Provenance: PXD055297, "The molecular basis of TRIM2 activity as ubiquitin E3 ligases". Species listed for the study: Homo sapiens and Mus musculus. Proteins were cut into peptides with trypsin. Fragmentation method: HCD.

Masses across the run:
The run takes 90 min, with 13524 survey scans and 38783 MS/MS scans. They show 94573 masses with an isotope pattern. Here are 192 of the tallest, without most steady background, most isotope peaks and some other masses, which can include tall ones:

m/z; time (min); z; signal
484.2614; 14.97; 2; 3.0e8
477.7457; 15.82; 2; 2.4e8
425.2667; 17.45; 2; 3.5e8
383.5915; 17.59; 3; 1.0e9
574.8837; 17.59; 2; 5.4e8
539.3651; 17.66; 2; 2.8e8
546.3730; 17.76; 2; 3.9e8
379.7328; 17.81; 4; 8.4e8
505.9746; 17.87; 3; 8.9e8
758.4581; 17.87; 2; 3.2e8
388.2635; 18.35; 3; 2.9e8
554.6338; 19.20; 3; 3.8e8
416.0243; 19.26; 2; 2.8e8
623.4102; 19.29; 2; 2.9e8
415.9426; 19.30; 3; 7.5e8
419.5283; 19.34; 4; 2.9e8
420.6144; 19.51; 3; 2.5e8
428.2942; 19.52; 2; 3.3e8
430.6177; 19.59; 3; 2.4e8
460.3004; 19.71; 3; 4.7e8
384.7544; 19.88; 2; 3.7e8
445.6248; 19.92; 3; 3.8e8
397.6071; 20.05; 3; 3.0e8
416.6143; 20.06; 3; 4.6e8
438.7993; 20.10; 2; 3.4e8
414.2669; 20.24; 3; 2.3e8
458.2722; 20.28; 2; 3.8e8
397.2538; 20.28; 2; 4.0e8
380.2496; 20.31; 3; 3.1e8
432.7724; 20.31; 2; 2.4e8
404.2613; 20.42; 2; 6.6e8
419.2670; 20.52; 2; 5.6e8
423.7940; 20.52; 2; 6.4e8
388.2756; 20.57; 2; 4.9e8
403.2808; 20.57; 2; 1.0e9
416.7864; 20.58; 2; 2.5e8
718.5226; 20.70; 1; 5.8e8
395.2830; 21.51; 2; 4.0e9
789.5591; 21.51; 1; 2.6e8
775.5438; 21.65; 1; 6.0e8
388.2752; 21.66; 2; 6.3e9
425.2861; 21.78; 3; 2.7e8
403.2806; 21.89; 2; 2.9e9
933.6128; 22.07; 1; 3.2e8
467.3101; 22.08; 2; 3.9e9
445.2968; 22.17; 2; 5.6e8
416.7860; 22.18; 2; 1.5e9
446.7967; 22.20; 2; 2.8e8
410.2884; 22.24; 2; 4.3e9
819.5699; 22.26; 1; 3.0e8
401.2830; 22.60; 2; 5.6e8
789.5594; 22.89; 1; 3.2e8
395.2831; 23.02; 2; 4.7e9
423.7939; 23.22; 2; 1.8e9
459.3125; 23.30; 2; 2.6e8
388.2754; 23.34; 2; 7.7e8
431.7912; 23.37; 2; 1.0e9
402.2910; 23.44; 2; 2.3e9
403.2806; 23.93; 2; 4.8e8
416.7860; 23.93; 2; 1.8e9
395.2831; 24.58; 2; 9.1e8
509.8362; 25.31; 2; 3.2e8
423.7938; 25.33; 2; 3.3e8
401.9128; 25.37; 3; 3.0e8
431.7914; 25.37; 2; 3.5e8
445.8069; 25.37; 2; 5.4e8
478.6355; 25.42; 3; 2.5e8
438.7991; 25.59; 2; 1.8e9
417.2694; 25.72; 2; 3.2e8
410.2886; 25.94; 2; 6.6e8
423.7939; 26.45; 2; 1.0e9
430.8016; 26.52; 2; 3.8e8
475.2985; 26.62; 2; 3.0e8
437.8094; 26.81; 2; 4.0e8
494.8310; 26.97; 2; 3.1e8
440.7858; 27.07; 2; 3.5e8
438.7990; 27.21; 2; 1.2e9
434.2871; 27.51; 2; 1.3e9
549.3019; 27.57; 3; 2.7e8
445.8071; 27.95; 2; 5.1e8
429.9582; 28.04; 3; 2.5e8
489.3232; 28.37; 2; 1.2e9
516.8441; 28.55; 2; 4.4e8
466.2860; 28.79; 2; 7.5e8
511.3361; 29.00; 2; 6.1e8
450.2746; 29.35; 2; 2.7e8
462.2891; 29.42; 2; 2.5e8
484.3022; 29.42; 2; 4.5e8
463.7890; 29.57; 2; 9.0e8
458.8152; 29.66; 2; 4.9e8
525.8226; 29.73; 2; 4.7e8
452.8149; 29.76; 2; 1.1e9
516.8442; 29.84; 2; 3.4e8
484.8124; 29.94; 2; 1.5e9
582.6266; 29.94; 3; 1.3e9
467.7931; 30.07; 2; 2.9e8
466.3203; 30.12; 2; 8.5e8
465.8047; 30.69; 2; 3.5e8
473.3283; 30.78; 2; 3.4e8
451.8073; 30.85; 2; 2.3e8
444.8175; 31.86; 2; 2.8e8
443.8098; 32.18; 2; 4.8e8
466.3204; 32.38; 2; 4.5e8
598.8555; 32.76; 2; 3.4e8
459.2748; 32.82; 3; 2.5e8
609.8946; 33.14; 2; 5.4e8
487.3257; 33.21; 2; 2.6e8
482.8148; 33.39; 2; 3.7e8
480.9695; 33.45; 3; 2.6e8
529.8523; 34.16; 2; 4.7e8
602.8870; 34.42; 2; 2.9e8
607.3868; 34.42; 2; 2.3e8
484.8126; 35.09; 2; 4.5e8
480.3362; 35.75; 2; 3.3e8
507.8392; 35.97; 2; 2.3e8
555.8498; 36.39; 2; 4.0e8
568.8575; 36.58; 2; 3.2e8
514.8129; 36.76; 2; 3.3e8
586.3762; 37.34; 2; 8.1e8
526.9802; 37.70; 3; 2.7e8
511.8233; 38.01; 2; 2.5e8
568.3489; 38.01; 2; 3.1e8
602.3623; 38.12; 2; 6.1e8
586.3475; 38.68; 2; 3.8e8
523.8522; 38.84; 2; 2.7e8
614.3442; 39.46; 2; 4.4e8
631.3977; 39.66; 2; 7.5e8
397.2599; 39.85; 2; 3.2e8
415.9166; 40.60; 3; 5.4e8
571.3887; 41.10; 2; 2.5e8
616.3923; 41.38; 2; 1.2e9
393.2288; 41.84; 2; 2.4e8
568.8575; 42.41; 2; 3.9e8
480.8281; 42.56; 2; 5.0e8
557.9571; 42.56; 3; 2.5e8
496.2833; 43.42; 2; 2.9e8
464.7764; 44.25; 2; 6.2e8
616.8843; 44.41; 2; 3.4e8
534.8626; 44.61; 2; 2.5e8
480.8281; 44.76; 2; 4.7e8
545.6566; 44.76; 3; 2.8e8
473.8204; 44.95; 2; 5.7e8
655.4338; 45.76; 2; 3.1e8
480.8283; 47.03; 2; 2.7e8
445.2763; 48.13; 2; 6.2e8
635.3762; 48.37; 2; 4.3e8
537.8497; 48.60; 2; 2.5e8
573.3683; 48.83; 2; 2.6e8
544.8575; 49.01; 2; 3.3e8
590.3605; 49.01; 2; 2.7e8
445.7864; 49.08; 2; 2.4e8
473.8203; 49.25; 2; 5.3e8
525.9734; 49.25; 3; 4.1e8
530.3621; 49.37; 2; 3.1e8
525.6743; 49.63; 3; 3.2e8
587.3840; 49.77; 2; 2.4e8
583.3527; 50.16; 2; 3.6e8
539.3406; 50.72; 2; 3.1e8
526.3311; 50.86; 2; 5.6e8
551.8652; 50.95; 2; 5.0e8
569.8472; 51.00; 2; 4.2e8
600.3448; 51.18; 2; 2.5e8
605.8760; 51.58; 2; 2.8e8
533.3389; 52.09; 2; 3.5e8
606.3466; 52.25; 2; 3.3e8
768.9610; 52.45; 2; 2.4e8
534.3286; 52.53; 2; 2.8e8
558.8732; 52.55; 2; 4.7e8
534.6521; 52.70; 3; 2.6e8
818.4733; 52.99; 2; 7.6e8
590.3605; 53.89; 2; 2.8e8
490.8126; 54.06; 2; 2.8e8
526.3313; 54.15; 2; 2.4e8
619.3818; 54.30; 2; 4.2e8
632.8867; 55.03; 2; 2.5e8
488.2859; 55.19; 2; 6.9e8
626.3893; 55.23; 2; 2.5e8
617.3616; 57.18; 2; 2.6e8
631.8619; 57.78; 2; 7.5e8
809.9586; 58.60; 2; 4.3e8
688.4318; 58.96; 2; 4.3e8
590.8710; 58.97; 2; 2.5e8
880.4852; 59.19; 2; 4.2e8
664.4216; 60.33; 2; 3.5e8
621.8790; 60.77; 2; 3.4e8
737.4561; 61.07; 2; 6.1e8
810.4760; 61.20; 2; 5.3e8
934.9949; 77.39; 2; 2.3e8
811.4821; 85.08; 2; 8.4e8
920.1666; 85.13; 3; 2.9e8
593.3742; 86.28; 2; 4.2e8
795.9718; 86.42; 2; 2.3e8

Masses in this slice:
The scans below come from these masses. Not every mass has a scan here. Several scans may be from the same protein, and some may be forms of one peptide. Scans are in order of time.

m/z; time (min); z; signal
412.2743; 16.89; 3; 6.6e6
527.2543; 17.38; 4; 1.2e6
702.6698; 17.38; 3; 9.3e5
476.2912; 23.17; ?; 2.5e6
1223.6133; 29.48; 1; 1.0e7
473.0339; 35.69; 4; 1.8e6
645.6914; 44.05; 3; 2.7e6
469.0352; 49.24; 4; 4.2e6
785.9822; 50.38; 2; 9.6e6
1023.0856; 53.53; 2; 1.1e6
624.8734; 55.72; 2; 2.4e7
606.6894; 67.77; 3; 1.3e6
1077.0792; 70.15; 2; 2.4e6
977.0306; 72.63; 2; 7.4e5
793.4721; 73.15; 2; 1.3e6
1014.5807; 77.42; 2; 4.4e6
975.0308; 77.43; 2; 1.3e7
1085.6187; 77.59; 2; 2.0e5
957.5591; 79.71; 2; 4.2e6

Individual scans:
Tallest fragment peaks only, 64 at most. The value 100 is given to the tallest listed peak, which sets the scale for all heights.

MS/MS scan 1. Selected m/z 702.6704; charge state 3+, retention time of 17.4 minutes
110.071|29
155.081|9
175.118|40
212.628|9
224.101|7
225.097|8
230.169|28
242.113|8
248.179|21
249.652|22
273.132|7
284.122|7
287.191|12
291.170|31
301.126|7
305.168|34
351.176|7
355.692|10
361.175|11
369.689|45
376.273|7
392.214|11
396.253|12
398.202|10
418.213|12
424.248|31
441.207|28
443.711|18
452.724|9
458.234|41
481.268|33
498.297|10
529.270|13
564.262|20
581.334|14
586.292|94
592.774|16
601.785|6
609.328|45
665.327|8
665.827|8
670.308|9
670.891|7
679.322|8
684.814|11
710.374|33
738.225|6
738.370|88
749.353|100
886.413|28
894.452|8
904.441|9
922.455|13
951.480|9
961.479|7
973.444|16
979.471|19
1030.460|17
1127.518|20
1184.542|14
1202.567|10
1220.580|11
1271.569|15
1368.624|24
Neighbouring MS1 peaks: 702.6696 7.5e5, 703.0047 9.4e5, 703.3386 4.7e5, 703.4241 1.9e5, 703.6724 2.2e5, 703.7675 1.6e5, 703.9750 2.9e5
Peak assignments:
- y1 +R, 175.118
- y4 +PGE, 458.234
- y5 +A, 529.270
- y6 +G, 586.292
- y7 +Y, 749.353
- y8 +H, 886.413
- y8 2+, 443.711
- y9 +S, 973.444
- y10 +G, 1030.460
- y11 +P, 1127.518
- y11 2+, 564.262
- y12 +G, 1184.542
- y12 2+, 592.774
- y13 +S, 1271.569
- y14 +P, 1368.624
- y14 2+, 684.814
- b1 +(tmt)-G, 287.191
- b2 +H, 424.248
- b2 2+, 212.628
- b3 +G, 481.268
- b4 +Q, 609.328
- b4 2+, 305.168
- b5 +E, 738.370
- b5 2+, 369.689
- b6 2+ +P, 418.213
- b7 +S, 922.455
- b8 +G, 979.471
- b11 +PGS, 1220.580
- b12 2+ +H, 679.322
- y4-NH3, 441.207
- b5-NH3 2+, 361.175
- b7-H2O, 904.441
- b7-H2O 2+, 452.724
- b11-H2O, 1202.567
- b11-H2O 2+, 601.785
- a2, 396.253
- a4, 581.334
- a5, 710.374
- a8, 951.480
- GP internal, 155.081
- PSG-H2O internal, 224.101
- SH internal, 225.097
- PSG internal, 242.113
- HY-CO internal, 273.132
- PGE internal, 284.122
- HY internal, 301.126
- imm. H, 110.071
- tag ion, 230.169
Interpretation: (tmt)-GHGQEPSGPGSHYGAPGER (very strong, 99%)
From: Homeobox protein Hox-D4 (Hoxd4, P10628)

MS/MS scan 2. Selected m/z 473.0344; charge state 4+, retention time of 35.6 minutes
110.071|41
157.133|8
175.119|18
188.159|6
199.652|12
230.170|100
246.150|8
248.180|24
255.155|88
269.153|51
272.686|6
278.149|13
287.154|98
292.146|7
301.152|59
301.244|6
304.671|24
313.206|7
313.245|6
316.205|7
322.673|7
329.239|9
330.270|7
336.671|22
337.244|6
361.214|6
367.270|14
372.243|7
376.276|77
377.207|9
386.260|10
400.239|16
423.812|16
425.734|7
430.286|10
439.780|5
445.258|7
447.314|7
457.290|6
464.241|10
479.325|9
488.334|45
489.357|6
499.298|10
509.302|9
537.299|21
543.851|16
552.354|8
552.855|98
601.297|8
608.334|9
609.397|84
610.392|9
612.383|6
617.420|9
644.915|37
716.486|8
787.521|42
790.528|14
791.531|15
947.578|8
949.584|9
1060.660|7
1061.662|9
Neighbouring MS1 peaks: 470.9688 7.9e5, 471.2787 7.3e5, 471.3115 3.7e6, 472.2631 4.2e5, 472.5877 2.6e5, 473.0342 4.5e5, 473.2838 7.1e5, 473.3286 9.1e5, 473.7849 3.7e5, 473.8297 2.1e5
Peak assignments:
- y1 +K(tmt), 376.276
- y2 2+ +K(tmt), 367.270
- y3 2+ +I, 423.812
- y4 2+ +E, 488.334
- y5 2+ +E, 552.855
- y6 2+ +L, 609.397
- y7 2+ +A, 644.915
- b1 +(tmt)-M(ox), 377.207
- b2 +S, 464.241
- b3 +H, 601.297
- b3 2+, 301.152
- b4 2+ +A, 336.671
- y4-H2O 2+, 479.325
- y5-H2O 2+, 543.851
- b2-CH4SO, 400.239
- b3-CH4SO, 537.299
- b3-H2O 2+, 292.146
- b4-CH4SO, 608.334
- imm. H, 110.071
- tag ion, 230.170
Interpretation: (tmt)-M(ox)SHALEEIK(tmt)K(tmt) (very strong, 99%)
From: KH domain-containing, RNA-binding, signal transduction-associated protein 2 (Khdrbs2, Q9WU01)

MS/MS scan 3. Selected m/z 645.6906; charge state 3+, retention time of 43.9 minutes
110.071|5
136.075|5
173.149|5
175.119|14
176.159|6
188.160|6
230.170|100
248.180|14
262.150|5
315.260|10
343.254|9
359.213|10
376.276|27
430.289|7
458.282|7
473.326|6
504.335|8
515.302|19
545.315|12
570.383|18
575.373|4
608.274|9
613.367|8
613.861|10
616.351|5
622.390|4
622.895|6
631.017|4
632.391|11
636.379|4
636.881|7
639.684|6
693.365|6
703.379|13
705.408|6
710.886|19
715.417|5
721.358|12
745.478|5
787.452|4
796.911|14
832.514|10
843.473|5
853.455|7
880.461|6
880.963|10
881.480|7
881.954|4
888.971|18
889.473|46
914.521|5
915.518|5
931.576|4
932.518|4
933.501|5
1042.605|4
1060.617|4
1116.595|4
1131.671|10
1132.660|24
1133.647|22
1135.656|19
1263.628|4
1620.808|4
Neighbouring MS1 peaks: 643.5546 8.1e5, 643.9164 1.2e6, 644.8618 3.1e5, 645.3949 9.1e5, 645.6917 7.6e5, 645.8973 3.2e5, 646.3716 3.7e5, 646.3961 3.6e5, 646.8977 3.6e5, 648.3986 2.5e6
Peak assignments:
- y1 +R, 175.119
- y2 +S, 262.150
- y10 2+, 710.886
- y12 2+ +GD, 796.911
- b1 +(tmt)-I, 343.254
- b3 +GD, 515.302
- b4 +T, 616.351
- b5 +S, 703.379
- b7 +VS, 889.473
- b9 2+ +YK(tmt), 705.408
- b12 2+ +YTS, 880.963
- y7-NH3, 1116.595
- a1, 315.260
- prec-H2O 3+, 639.684
- imm. Y, 136.075
- tag ion, 230.170
Interpretation: (tmt)-IGDTSVSYK(tmt)YTSR (very strong, 99%)
From: Lamin-B1 (Lmnb1, P14733)

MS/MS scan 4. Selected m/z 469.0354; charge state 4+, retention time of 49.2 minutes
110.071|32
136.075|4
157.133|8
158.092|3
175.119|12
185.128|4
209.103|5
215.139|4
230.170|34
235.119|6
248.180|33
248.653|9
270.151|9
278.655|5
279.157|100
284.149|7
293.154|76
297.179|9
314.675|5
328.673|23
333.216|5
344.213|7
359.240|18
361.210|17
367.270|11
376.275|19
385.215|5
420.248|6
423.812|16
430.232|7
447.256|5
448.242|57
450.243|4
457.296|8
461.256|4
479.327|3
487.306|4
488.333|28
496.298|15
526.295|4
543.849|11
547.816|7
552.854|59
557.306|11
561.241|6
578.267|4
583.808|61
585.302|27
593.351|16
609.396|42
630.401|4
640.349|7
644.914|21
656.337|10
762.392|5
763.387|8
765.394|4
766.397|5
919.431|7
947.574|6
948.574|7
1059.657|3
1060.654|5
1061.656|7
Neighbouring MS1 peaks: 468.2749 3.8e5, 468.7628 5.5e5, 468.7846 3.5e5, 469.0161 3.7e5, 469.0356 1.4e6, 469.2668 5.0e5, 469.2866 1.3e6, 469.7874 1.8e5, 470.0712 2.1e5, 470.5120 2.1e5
Against scan 2, the neutral mass is about 16.00 Da lighter. Shared peaks include that scan's y1, y2 2+, y3 2+, y4 2+, y5 2+, y6 2+ and y7 2+. Shifted by that mass, divided by the ion's charge: that scan's b1 to 361.210, b2 to 448.242, b3 to 585.302, b3 2+ to 293.154, b4 2+ to 328.673.
Peak assignments:
- y1 +K(tmt), 376.275
- y2 2+ +K(tmt), 367.270
- y3 2+ +I, 423.812
- y4 2+ +E, 488.333
- y5 2+ +E, 552.854
- y6 2+ +L, 609.396
- y7 2+ +A, 644.914
- b1 +(tmt)-M, 361.210
- b2 +S, 448.242
- b3 +H, 585.302
- b3 2+, 293.154
- b4 +A, 656.337
- b4 2+, 328.673
- b5 2+ +L, 385.215
- y4-H2O 2+, 479.327
- y5-H2O 2+, 543.849
- b2-H2O, 430.232
- b3-H2O 2+, 284.149
- a1, 333.216
- a2, 420.248
- a3, 557.306
- AL-CO internal, 157.133
- AL internal, 185.128
- HA internal, 209.103
- imm. H, 110.071
- tag ion, 230.170
Interpretation: (tmt)-MSHALEEIK(tmt)K(tmt) (very strong, 99%)
From: KH domain-containing, RNA-binding, signal transduction-associated protein 2 (Khdrbs2, Q9WU01)

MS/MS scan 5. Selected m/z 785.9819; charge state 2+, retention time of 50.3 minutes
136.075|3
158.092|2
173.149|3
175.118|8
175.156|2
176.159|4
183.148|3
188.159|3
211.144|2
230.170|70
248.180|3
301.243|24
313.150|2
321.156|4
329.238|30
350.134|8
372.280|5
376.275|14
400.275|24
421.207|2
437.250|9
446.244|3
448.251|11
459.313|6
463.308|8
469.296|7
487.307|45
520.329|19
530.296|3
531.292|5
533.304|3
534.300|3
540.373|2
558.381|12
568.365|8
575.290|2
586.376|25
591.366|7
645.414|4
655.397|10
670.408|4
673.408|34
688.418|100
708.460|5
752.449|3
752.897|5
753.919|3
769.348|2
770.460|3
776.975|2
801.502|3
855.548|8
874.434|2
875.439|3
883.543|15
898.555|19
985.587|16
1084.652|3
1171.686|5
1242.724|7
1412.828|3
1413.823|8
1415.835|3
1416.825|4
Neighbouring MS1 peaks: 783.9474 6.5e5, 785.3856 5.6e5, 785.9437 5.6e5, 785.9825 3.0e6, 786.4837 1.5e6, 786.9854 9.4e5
Peak assignments:
- y1 +K(tmt), 376.275
- y2 +S, 463.308
- y3 +G, 520.329
- y4 +A, 591.366
- y5 +P, 688.418
- y6 +I, 801.502
- y7 +P, 898.555
- y8 +S, 985.587
- y9 +V, 1084.652
- y10 +S, 1171.686
- y11 +A, 1242.724
- b1 +(tmt)-V, 329.238
- b2 +A, 400.275
- b3 +S, 487.307
- b4 +V, 586.376
- b5 +S, 673.408
- b6 +P, 770.460
- b7 +I, 883.543
- y5-H2O, 670.408
- b3-H2O, 469.296
- b4-H2O, 568.365
- b5-H2O, 655.397
- b6-H2O, 752.449
- a1, 301.243
- a2, 372.280
- a3, 459.313
- a4, 558.381
- a5, 645.414
- a7, 855.548
- prec-H2O 2+, 776.975
- PI-CO internal, 183.148
- PI internal, 211.144
- PAGS internal, 313.150
- tag ion, 230.170
Interpretation: (tmt)-VASVSPIPAGSK(tmt) (very strong, 99%)
From: Cytoplasmic dynein 1 light intermediate chain 1 (Dync1li1, Q8R1Q8)

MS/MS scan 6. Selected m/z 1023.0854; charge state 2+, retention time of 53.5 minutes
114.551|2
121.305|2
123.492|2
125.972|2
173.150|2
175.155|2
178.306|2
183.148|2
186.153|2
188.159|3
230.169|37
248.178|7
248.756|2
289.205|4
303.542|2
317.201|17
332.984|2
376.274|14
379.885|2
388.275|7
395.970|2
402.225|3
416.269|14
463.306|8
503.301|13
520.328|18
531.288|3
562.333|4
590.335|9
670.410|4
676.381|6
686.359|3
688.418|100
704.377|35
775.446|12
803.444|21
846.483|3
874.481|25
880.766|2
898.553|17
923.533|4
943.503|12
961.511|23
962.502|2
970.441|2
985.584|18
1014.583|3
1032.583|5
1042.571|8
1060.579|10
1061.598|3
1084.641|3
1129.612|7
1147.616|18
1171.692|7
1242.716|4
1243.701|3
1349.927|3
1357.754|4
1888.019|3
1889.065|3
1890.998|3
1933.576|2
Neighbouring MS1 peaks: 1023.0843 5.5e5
Compared with scan 5, the neutral mass is about 474.21 Da heavier. Shared peaks include that scan's y1, y2, y3, y5, y7, y8, y10 and y11. Moved by the same mass: that scan's b1 to 803.444 (b6 here), b2 to 874.481 (b7 here), b3 to 961.511 (b8 here), b4 to 1060.579 (b9 here), b5 to 1147.616 (b10 here).
Peak assignments:
- y1 +K(tmt), 376.274
- y2 +S, 463.306
- y3 +G, 520.328
- y5 +PA, 688.418
- y7 +PI, 898.553
- y8 +S, 985.584
- y10 +SV, 1171.692
- y11 +A, 1242.716
- b1 +(tmt)-S, 317.201
- b2 +V, 416.269
- b3 +S, 503.301
- b4 +S, 590.335
- b5 +N, 704.377
- b6 +V, 803.444
- b7 +A, 874.481
- b8 +S, 961.511
- b9 +V, 1060.579
- b10 +S, 1147.616
- b12 +PI, 1357.754
- y5-H2O, 670.410
- b5-H2O, 686.359
- b8-H2O, 943.503
- b9-H2O, 1042.571
- b10-H2O, 1129.612
- a1, 289.205
- a2, 388.275
- a5, 676.381
- a6, 775.446
- a7, 846.483
- a9, 1032.583
- tag ion, 230.169
Interpretation: (tmt)-SVSSNVASVSPIPAGSK(tmt) (very strong, 99%)
From: Cytoplasmic dynein 1 light intermediate chain 1 (Dync1li1, Q8R1Q8)

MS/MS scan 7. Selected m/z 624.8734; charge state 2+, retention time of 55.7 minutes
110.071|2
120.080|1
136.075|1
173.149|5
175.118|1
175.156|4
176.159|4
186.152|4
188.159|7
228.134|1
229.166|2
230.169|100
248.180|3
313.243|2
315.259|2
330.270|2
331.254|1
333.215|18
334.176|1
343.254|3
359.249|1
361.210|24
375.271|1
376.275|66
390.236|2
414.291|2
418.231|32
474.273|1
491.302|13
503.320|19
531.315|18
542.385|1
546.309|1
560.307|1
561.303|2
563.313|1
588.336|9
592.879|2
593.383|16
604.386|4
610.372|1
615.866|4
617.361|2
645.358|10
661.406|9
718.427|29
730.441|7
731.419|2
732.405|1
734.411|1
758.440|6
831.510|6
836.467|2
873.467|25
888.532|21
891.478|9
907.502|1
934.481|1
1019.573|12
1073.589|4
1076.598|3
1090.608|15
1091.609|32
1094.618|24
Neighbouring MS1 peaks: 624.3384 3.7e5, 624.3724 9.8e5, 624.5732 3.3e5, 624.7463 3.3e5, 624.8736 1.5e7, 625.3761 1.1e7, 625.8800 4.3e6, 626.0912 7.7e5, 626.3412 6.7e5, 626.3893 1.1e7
Peak assignments:
- y1 +K(tmt), 376.275
- y2 +D, 491.302
- y3 +L, 604.386
- y4 +G, 661.406
- y5 +G, 718.427
- y6 +I, 831.510
- y7 +G, 888.532
- b1 +(tmt)-M, 361.210
- b2 +G, 418.231
- b3 +I, 531.315
- b4 +G, 588.336
- b5 +G, 645.358
- b6 +L, 758.440
- b7 +D, 873.467
- y1-NH3, 359.249
- y2-NH3, 474.273
- a1, 333.215
- a2, 390.236
- a3, 503.320
- a5, 617.361
- prec-H2O 2+, 615.866
- GIG internal, 228.134
- tag ion, 230.169
Interpretation: (tmt)-MGIGGLDK(tmt) (very strong, 99%)
From: Vesicle-fusing ATPase (Nsf, P46460)

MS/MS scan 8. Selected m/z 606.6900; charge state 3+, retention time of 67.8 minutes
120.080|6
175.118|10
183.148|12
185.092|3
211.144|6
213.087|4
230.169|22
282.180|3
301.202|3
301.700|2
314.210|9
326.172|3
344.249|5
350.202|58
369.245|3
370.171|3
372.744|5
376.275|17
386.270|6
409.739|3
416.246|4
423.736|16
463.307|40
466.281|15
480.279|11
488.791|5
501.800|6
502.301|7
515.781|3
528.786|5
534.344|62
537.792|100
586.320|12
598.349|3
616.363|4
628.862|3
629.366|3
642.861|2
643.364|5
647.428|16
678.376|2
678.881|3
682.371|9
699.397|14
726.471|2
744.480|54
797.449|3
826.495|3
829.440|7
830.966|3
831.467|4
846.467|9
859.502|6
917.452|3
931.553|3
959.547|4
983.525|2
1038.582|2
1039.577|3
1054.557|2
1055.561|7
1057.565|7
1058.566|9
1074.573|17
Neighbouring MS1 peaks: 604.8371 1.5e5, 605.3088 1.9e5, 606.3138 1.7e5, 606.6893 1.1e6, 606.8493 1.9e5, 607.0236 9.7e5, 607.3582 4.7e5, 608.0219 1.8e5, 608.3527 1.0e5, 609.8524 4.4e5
Peak assignments:
- y1 +K(tmt), 376.275
- y2 +S, 463.307
- y3 +A, 534.344
- y4 +L, 647.428
- y5 +P, 744.480
- y5 2+, 372.744
- y6 +D, 859.502
- b1 +(tmt)-R, 386.270
- b4 +PTD, 699.397
- b4 2+, 350.202
- b5 +F, 846.467
- b5 2+, 423.736
- b6 +I, 959.547
- b6 2+, 480.279
- b7 +D, 1074.573
- b7 2+, 537.792
- b8 2+ +P, 586.320
- b9 2+ +L, 642.861
- b10 2+ +A, 678.376
- y5-H2O, 726.471
- b4-NH3, 682.371
- b5-NH3, 829.440
- b7-H2O 2+, 528.786
- a6, 931.553
- PL-CO internal, 183.148
- DP-CO internal, 185.092
- PL internal, 211.144
- DP internal, 213.087
- PLA internal, 282.180
- IDP internal, 326.172
- imm. F, 120.080
- tag ion, 230.169
- b10 2+ isotope, 678.881
Interpretation: (tmt)-RPTDFIDPLASK(tmt) (very strong, 99%)
From: RNA polymerase II elongation factor ELL (Ell, O08856)

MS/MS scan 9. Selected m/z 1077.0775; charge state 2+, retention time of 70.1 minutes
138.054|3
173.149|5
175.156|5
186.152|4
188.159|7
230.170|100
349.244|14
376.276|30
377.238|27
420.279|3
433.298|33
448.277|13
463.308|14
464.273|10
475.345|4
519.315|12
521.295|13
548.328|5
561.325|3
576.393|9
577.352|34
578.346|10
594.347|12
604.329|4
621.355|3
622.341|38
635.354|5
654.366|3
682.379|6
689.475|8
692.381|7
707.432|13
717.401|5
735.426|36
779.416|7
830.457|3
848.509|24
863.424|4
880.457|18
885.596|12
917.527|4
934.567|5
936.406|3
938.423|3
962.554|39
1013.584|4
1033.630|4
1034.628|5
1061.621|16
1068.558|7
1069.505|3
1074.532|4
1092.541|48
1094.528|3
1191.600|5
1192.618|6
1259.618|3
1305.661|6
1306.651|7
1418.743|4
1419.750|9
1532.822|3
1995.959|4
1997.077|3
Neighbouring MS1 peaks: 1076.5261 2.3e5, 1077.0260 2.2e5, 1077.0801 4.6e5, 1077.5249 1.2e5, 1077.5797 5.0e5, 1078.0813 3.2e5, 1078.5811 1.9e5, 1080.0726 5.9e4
Peak assignments:
- y1 +K(tmt), 376.276
- y2 +S, 463.308
- y3 +N, 577.352
- y4 +D, 692.381
- y5 +S, 779.416
- y6 +T, 880.457
- y8 +PD, 1092.541
- y9 +V, 1191.600
- y10 +N, 1305.661
- y11 +L, 1418.743
- b1 +(tmt)-F, 377.238
- b2 +S, 464.273
- b3 +G, 521.295
- b4 +T, 622.341
- b5 +I, 735.426
- b6 +L, 848.509
- b7 +N, 962.554
- b8 +V, 1061.621
- y6-NH3, 863.424
- y8-H2O, 1074.532
- b4-H2O, 604.329
- a1, 349.244
- a4, 594.347
- a5, 707.432
- a8, 1033.630
- prec-NH3 2+, 1068.558
- tag ion, 230.170
- a8 isotope, 1034.628
Interpretation: (tmt)-FSGTILNVPDTSDNSK(tmt) (very strong, 99%)
From: Serine/threonine-protein kinase MRCK beta (Cdc42bpb, Q7TT50)

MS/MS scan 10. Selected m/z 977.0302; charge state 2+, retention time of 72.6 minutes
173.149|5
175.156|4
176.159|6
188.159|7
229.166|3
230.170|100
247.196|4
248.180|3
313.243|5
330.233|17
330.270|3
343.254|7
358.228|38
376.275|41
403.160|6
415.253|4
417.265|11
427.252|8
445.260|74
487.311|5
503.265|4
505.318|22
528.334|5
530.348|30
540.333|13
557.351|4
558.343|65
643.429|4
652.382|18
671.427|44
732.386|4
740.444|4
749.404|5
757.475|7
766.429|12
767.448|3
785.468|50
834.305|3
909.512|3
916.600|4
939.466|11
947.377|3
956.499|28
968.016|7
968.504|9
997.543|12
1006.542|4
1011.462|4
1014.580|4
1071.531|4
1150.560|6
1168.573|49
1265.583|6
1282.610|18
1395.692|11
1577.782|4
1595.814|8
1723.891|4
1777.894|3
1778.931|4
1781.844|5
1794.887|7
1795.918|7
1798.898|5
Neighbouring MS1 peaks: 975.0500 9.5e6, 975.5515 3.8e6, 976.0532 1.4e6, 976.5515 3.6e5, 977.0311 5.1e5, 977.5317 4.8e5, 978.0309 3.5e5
Peak assignments:
- y1 +K(tmt), 376.275
- y2 +E, 505.318
- y3 +F, 652.382
- y4 +N, 766.429
- y5 +W(kyn), 956.499
- y6 +D, 1071.531
- y7 +P, 1168.573
- y8 +N, 1282.610
- y9 +I, 1395.692
- y11 +SI, 1595.814
- b1 +(tmt)-Q, 358.228
- b2 +S, 445.260
- b3 +I, 558.343
- b4 +I, 671.427
- b5 +N, 785.468
- b7 +PD, 997.543
- b11, 1577.782
- y2-H2O, 487.311
- y4-NH3, 749.404
- y5-NH3, 939.466
- y7-H2O, 1150.560
- y8-NH3, 1265.583
- b2-H2O, 427.252
- b3-H2O, 540.333
- b5-H2O, 767.448
- a1, 330.233
- a2, 417.265
- a3, 530.348
- a4, 643.429
- a5, 757.475
- prec-H2O 2+, 968.016
- prec-NH3 2+, 968.504
- PDW(kyn) internal, 403.160
- tag ion, 230.170
Interpretation: (tmt)-QSIINPDW(kyn)NFEK(tmt) (strong, 90%)
From: Vesicle-fusing ATPase (Nsf, P46460)

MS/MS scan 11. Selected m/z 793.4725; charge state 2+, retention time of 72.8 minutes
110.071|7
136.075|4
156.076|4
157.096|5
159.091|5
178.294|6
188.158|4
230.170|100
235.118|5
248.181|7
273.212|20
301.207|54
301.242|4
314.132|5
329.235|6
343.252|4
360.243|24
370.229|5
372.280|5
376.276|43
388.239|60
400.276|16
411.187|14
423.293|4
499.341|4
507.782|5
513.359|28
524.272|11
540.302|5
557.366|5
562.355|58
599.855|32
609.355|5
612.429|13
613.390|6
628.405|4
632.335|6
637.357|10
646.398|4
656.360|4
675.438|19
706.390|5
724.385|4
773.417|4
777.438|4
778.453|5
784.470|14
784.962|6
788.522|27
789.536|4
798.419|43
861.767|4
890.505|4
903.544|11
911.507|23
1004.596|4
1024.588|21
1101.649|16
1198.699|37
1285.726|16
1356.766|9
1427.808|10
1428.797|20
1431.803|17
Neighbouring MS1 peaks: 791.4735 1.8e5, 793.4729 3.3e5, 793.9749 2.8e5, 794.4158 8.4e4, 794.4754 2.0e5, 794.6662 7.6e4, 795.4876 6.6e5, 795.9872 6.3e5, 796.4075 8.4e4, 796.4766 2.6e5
Peak assignments:
- y1 +K(tmt), 376.276
- y2 +W, 562.355
- y3 +I, 675.438
- y4 +L, 788.522
- y5 +D, 903.544
- y6 +T, 1004.596
- y7 +P, 1101.649
- y8 +P, 1198.699
- y8 2+, 599.855
- y9 +S, 1285.726
- b1 +(tmt)-A, 301.207
- b2 +S, 388.239
- b6, 798.419
- b7 +L, 911.507
- b8 +I, 1024.588
- b2-H2O, 370.229
- a1, 273.212
- a2, 360.243
- prec-H2O 2+, 784.470
- prec-NH3 2+, 784.962
- PTD internal, 314.132
- PPTD internal, 411.187
- PPTDL internal, 524.272
- PTDLI internal, 540.302
- PPTDLI internal, 637.357
- imm. W, 159.091
- tag ion, 230.170
Interpretation: (tmt)-ASPPTDLIWK(tmt) (very strong, 99%)
From: Lamin-B1 (Lmnb1, P14733)

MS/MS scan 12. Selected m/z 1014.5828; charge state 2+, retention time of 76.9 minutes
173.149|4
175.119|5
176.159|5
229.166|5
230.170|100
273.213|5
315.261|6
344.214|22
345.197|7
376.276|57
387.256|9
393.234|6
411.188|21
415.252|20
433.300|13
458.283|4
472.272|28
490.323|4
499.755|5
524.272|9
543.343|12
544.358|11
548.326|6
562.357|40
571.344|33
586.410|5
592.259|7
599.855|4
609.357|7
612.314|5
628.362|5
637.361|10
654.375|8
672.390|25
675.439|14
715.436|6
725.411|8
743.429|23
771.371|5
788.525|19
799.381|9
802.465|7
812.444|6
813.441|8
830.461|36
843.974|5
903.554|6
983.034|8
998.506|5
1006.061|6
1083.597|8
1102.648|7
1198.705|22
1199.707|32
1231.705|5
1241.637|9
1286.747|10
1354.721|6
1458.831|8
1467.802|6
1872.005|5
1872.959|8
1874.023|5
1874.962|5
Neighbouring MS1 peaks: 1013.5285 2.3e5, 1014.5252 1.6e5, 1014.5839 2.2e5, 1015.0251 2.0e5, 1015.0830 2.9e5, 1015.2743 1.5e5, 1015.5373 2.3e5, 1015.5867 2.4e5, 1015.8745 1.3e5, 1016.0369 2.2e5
Against scan 11, this peptide measures about 442.22 Da heavier. The peaks in common include scan 11's y1, y2, y3, y4, y5, y8 and y8 2+. Moved by the same mass: that scan's b1 to 743.429 (b6 here), b2 to 830.461 (b7 here).
Peak assignments:
- y1 +K(tmt), 376.276
- y2 +W, 562.357
- y3 +I, 675.439
- y4 +L, 788.525
- y5 +D, 903.554
- y8 +PPT, 1198.705
- y8 2+, 599.855
- b1 +(tmt)-N, 344.214
- b2 +A, 415.252
- b3 +G, 472.272
- b4 +V, 571.344
- b5 +T, 672.390
- b6 +A, 743.429
- b7 +S, 830.461
- b5-H2O, 654.375
- b6-H2O, 725.411
- b7-H2O, 812.444
- a2, 387.256
- a4, 543.343
- a6, 715.436
- a7, 802.465
- prec-NH3 2+, 1006.061
- PPTD internal, 411.188
- PPTDL internal, 524.272
- PPTDLI internal, 637.361
- tag ion, 230.170
- y8 isotope, 1199.707
Interpretation: (tmt)-NAGVTASPPTDLIWK(tmt) (very strong, 99%)
From: Lamin-B1 (Lmnb1, P14733)

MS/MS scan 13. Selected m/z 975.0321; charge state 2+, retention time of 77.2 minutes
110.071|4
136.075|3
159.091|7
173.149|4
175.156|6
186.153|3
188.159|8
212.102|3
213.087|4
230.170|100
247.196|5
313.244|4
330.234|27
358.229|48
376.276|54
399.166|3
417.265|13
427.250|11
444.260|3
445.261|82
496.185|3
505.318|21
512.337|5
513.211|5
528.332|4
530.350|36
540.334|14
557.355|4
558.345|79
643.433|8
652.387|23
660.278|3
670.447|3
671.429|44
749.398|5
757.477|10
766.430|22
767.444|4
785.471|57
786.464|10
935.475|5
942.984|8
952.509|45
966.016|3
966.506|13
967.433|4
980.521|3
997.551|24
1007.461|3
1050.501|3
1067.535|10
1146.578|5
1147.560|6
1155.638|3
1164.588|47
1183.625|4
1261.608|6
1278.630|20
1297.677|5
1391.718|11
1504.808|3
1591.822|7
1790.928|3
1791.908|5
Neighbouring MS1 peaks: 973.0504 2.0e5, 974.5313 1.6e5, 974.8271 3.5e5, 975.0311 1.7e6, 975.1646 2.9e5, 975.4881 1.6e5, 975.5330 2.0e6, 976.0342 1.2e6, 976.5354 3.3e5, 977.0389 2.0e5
Against scan 10, this peptide measures about 4.00 Da lighter. Recurring here: scan 10's b3, b4, b5, b7, y1, y2, y3 and y4. Shifted by that mass: that scan's y5 to 952.509, y6 to 1067.535, y7 to 1164.588, y8 to 1278.630, y9 to 1391.718.
Peak assignments:
- y1 +K(tmt), 376.276
- y2 +E, 505.318
- y3 +F, 652.387
- y4 +N, 766.430
- y5 +W, 952.509
- y6 +D, 1067.535
- y7 +P, 1164.588
- y8 +N, 1278.630
- y9 +I, 1391.718
- y10 +I, 1504.808
- y11 +S, 1591.822
- b1 +(tmt)-Q, 358.229
- b2 +S, 445.261
- b3 +I, 558.345
- b4 +I, 671.429
- b5 +N, 785.471
- b7 +PD, 997.551
- b8 +W, 1183.625
- b9 +N, 1297.677
- y4-NH3, 749.398
- y5-NH3, 935.475
- y6-NH3, 1050.501
- y7-H2O, 1146.578
- y7-NH3, 1147.560
- y8-NH3, 1261.608
- b2-H2O, 427.250
- b3-H2O, 540.334
- b7-NH3, 980.521
- a1, 330.234
- a2, 417.265
- a3, 530.350
- a4, 643.433
- a5, 757.477
- a8, 1155.638
- prec-H2O 2+, 966.016
- NP internal, 212.102
- PD internal, 213.087
- PDW internal, 399.166
- NPDW internal, 513.211
- PDWNF internal, 660.278
- imm. W, 159.091
- tag ion, 230.170
Interpretation: (tmt)-QSIINPDWNFEK(tmt) (very strong, 99%)
From: Vesicle-fusing ATPase (Nsf, P46460)

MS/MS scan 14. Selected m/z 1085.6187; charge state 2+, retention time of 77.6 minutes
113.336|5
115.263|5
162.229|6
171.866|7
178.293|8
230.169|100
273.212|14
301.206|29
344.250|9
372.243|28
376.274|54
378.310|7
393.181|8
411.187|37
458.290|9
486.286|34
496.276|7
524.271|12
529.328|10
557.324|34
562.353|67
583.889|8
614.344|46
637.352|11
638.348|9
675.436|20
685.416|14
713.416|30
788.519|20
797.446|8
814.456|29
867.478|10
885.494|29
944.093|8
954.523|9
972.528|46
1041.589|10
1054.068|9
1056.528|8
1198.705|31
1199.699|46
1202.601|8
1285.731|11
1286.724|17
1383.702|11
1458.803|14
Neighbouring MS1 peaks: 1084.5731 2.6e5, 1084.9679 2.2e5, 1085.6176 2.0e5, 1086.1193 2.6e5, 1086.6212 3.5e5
Relative to scan 12, this peptide measures about 142.07 Da heavier. Recurring here: that scan's y1, y2, y3, y4 and y8. Shifted by that mass: that scan's b1 to 486.286 (b3 here), b2 to 557.324 (b4 here), b3 to 614.344 (b5 here), b4 to 713.416 (b6 here), b5 to 814.456 (b7 here).
Peak assignments:
- y1 +K(tmt), 376.274
- y2 +W, 562.353
- y3 +I, 675.436
- y4 +L, 788.519
- y8, 1198.705
- y9 +S, 1285.731
- b1 +(tmt)-A, 301.206
- b2 +A, 372.243
- b3 +N, 486.286
- b4 +A, 557.324
- b5 +G, 614.344
- b6 +V, 713.416
- b7 +T, 814.456
- b8 +A, 885.494
- b9 +S, 972.528
- b8-H2O, 867.478
- b9-H2O, 954.523
- a1, 273.212
- a2, 344.250
- a3, 458.290
- a4, 529.328
- a6, 685.416
- PPTD internal, 411.187
- PPTDL internal, 524.271
- PPTDLI internal, 637.352
- tag ion, 230.169
- y8 isotope, 1199.699
- y9 isotope, 1286.724
Interpretation: (tmt)-AANAGVTASPPTDLIWK(tmt) (very strong, 99%)
From: Lamin-B1 (Lmnb1, P14733)

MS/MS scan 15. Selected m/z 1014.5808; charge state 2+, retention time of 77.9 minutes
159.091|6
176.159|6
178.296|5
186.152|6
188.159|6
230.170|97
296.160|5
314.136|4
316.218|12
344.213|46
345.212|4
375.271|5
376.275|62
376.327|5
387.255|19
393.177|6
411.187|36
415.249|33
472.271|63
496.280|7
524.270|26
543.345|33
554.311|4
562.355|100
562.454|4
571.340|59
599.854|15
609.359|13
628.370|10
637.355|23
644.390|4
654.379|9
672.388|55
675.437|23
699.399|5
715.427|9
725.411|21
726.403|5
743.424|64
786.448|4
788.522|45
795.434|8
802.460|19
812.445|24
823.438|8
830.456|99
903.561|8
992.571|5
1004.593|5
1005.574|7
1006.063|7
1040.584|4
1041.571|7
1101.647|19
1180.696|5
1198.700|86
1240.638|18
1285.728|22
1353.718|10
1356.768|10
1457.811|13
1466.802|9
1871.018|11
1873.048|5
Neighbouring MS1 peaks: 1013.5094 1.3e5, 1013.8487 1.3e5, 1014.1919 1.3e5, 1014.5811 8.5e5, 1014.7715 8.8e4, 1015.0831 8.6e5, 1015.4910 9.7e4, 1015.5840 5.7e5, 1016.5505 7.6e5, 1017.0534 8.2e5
The same precursor as scan 12. Shared peaks include that scan's b6, b7, y1, y2, y3, y4, y8 and y8 2+.
Peak assignments:
- y1 +K(tmt), 376.275
- y2 +W, 562.355
- y3 +I, 675.437
- y4 +L, 788.522
- y6 +TD, 1004.593
- y7 +P, 1101.647
- y8 +P, 1198.700
- y8 2+, 599.854
- y9 +S, 1285.728
- y10 +A, 1356.768
- y11 +T, 1457.811
- b1 +(tmt)-N, 344.213
- b2 +A, 415.249
- b3 +G, 472.271
- b4 +V, 571.340
- b5 +T, 672.388
- b6 +A, 743.424
- b7 +S, 830.456
- b11, 1240.638
- b12 +L, 1353.718
- b13 +I, 1466.802
- y8-H2O, 1180.696
- b4-NH3, 554.311
- b5-H2O, 654.379
- b6-H2O, 725.411
- b6-NH3, 726.403
- b7-H2O, 812.445
- a1, 316.218
- a2, 387.255
- a4, 543.345
- a5, 644.390
- a6, 715.427
- a7, 802.460
- prec-H2O 2+, 1005.574
- prec-NH3 2+, 1006.063
- PPT internal, 296.160
- PTD internal, 314.136
- PPTD internal, 411.187
- PPTDL internal, 524.270
- PPTDLI internal, 637.355
- imm. W, 159.091
- tag ion, 230.170
Interpretation: (tmt)-NAGVTASPPTDLIWK(tmt) (very strong, 99%)
From: Lamin-B1 (Lmnb1, P14733)

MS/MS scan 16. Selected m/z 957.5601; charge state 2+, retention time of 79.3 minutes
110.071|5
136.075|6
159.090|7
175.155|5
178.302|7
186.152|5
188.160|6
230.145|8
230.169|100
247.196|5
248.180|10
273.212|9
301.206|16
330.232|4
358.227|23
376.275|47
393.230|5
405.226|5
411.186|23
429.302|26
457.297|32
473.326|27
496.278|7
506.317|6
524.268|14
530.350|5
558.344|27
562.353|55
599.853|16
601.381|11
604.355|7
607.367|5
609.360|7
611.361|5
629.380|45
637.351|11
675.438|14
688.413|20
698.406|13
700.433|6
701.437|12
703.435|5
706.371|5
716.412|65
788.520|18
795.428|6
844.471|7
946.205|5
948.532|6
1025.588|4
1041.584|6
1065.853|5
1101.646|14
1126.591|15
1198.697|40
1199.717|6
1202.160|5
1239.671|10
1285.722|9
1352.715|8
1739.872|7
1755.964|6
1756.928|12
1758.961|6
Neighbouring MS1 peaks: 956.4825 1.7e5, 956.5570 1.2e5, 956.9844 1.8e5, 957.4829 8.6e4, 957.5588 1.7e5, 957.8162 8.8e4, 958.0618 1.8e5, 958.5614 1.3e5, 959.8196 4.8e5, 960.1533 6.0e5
Against scan 15, the neutral mass is about 114.04 Da lighter. Shared peaks include scan 15's y1, y2, y3, y4, y7, y8, y8 2+ and y9. Shifted by that mass: that scan's b2 to 301.206 (b1 here), b3 to 358.227 (b2 here), b4 to 457.297 (b3 here), b5 to 558.344 (b4 here), b6 to 629.380 (b5 here).
Peak assignments:
- y1 +K(tmt), 376.275
- y2 +W, 562.353
- y3 +I, 675.438
- y4 +L, 788.520
- y7 +PTD, 1101.646
- y8 +P, 1198.697
- y8 2+, 599.853
- y9 +S, 1285.722
- b1 +(tmt)-A, 301.206
- b2 +G, 358.227
- b3 +V, 457.297
- b4 +T, 558.344
- b5 +A, 629.380
- b6 +S, 716.412
- b10, 1126.591
- b11 +L, 1239.671
- b6-H2O, 698.406
- a1, 273.212
- a2, 330.232
- a3, 429.302
- a4, 530.350
- a5, 601.381
- a6, 688.413
- PPTD internal, 411.186
- PPTDL internal, 524.268
- PPTDLI internal, 637.351
- imm. W, 159.090
- tag ion, 230.169
Interpretation: (tmt)-AGVTASPPTDLIWK(tmt) (very strong, 99%)
From: Lamin-B1 (Lmnb1, P14733)

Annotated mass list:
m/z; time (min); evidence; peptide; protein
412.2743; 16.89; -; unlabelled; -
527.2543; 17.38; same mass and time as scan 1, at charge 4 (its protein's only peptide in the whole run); (tmt)-GHGQEPSGPGSHYGAPGER; Hoxd4 (rests on one peptide)
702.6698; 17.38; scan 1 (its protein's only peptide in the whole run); (tmt)-GHGQEPSGPGSHYGAPGER; Hoxd4 (rests on one peptide)
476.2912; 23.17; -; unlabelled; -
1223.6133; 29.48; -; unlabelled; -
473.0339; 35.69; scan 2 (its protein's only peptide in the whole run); (tmt)-M(ox)SHALEEIK(tmt)K(tmt); Khdrbs2 (rests on one peptide)
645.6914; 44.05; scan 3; (tmt)-IGDTSVSYK(tmt)YTSR; Lmnb1
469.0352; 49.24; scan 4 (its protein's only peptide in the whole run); (tmt)-MSHALEEIK(tmt)K(tmt); Khdrbs2 (rests on one peptide)
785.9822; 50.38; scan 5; (tmt)-VASVSPIPAGSK(tmt); Dync1li1
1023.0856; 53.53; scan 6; (tmt)-SVSSNVASVSPIPAGSK(tmt); Dync1li1
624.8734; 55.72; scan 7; (tmt)-MGIGGLDK(tmt); Nsf
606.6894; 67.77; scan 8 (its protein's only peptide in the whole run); (tmt)-RPTDFIDPLASK(tmt); Ell (rests on one peptide)
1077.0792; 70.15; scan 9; (tmt)-FSGTILNVPDTSDNSK(tmt); Cdc42bpb
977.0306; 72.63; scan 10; (tmt)-QSIINPDW(kyn)NFEK(tmt); Nsf
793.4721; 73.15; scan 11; (tmt)-ASPPTDLIWK(tmt); Lmnb1
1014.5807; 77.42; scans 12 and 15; (tmt)-NAGVTASPPTDLIWK(tmt); Lmnb1
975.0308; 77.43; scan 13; (tmt)-QSIINPDWNFEK(tmt); Nsf
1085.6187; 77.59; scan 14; (tmt)-AANAGVTASPPTDLIWK(tmt); Lmnb1
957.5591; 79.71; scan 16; (tmt)-AGVTASPPTDLIWK(tmt); Lmnb1

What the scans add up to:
- Scans 3, 11, 12, 14, 15 and 16: 5 peptides of Lamin-B1 (Lmnb1, P14733). These scans cover residues 476-488 and 501-517 of its 588 residues.
- Scans 5 and 6: 2 peptides of Cytoplasmic dynein 1 light intermediate chain 1 (Dync1li1, Q8R1Q8). These scans cover residues 412-428 of its 523 residues.
- Scans 7, 10 and 13: 2 peptides of Vesicle-fusing ATPase (Nsf, P46460). These scans cover residues 206-225 of its 744 residues.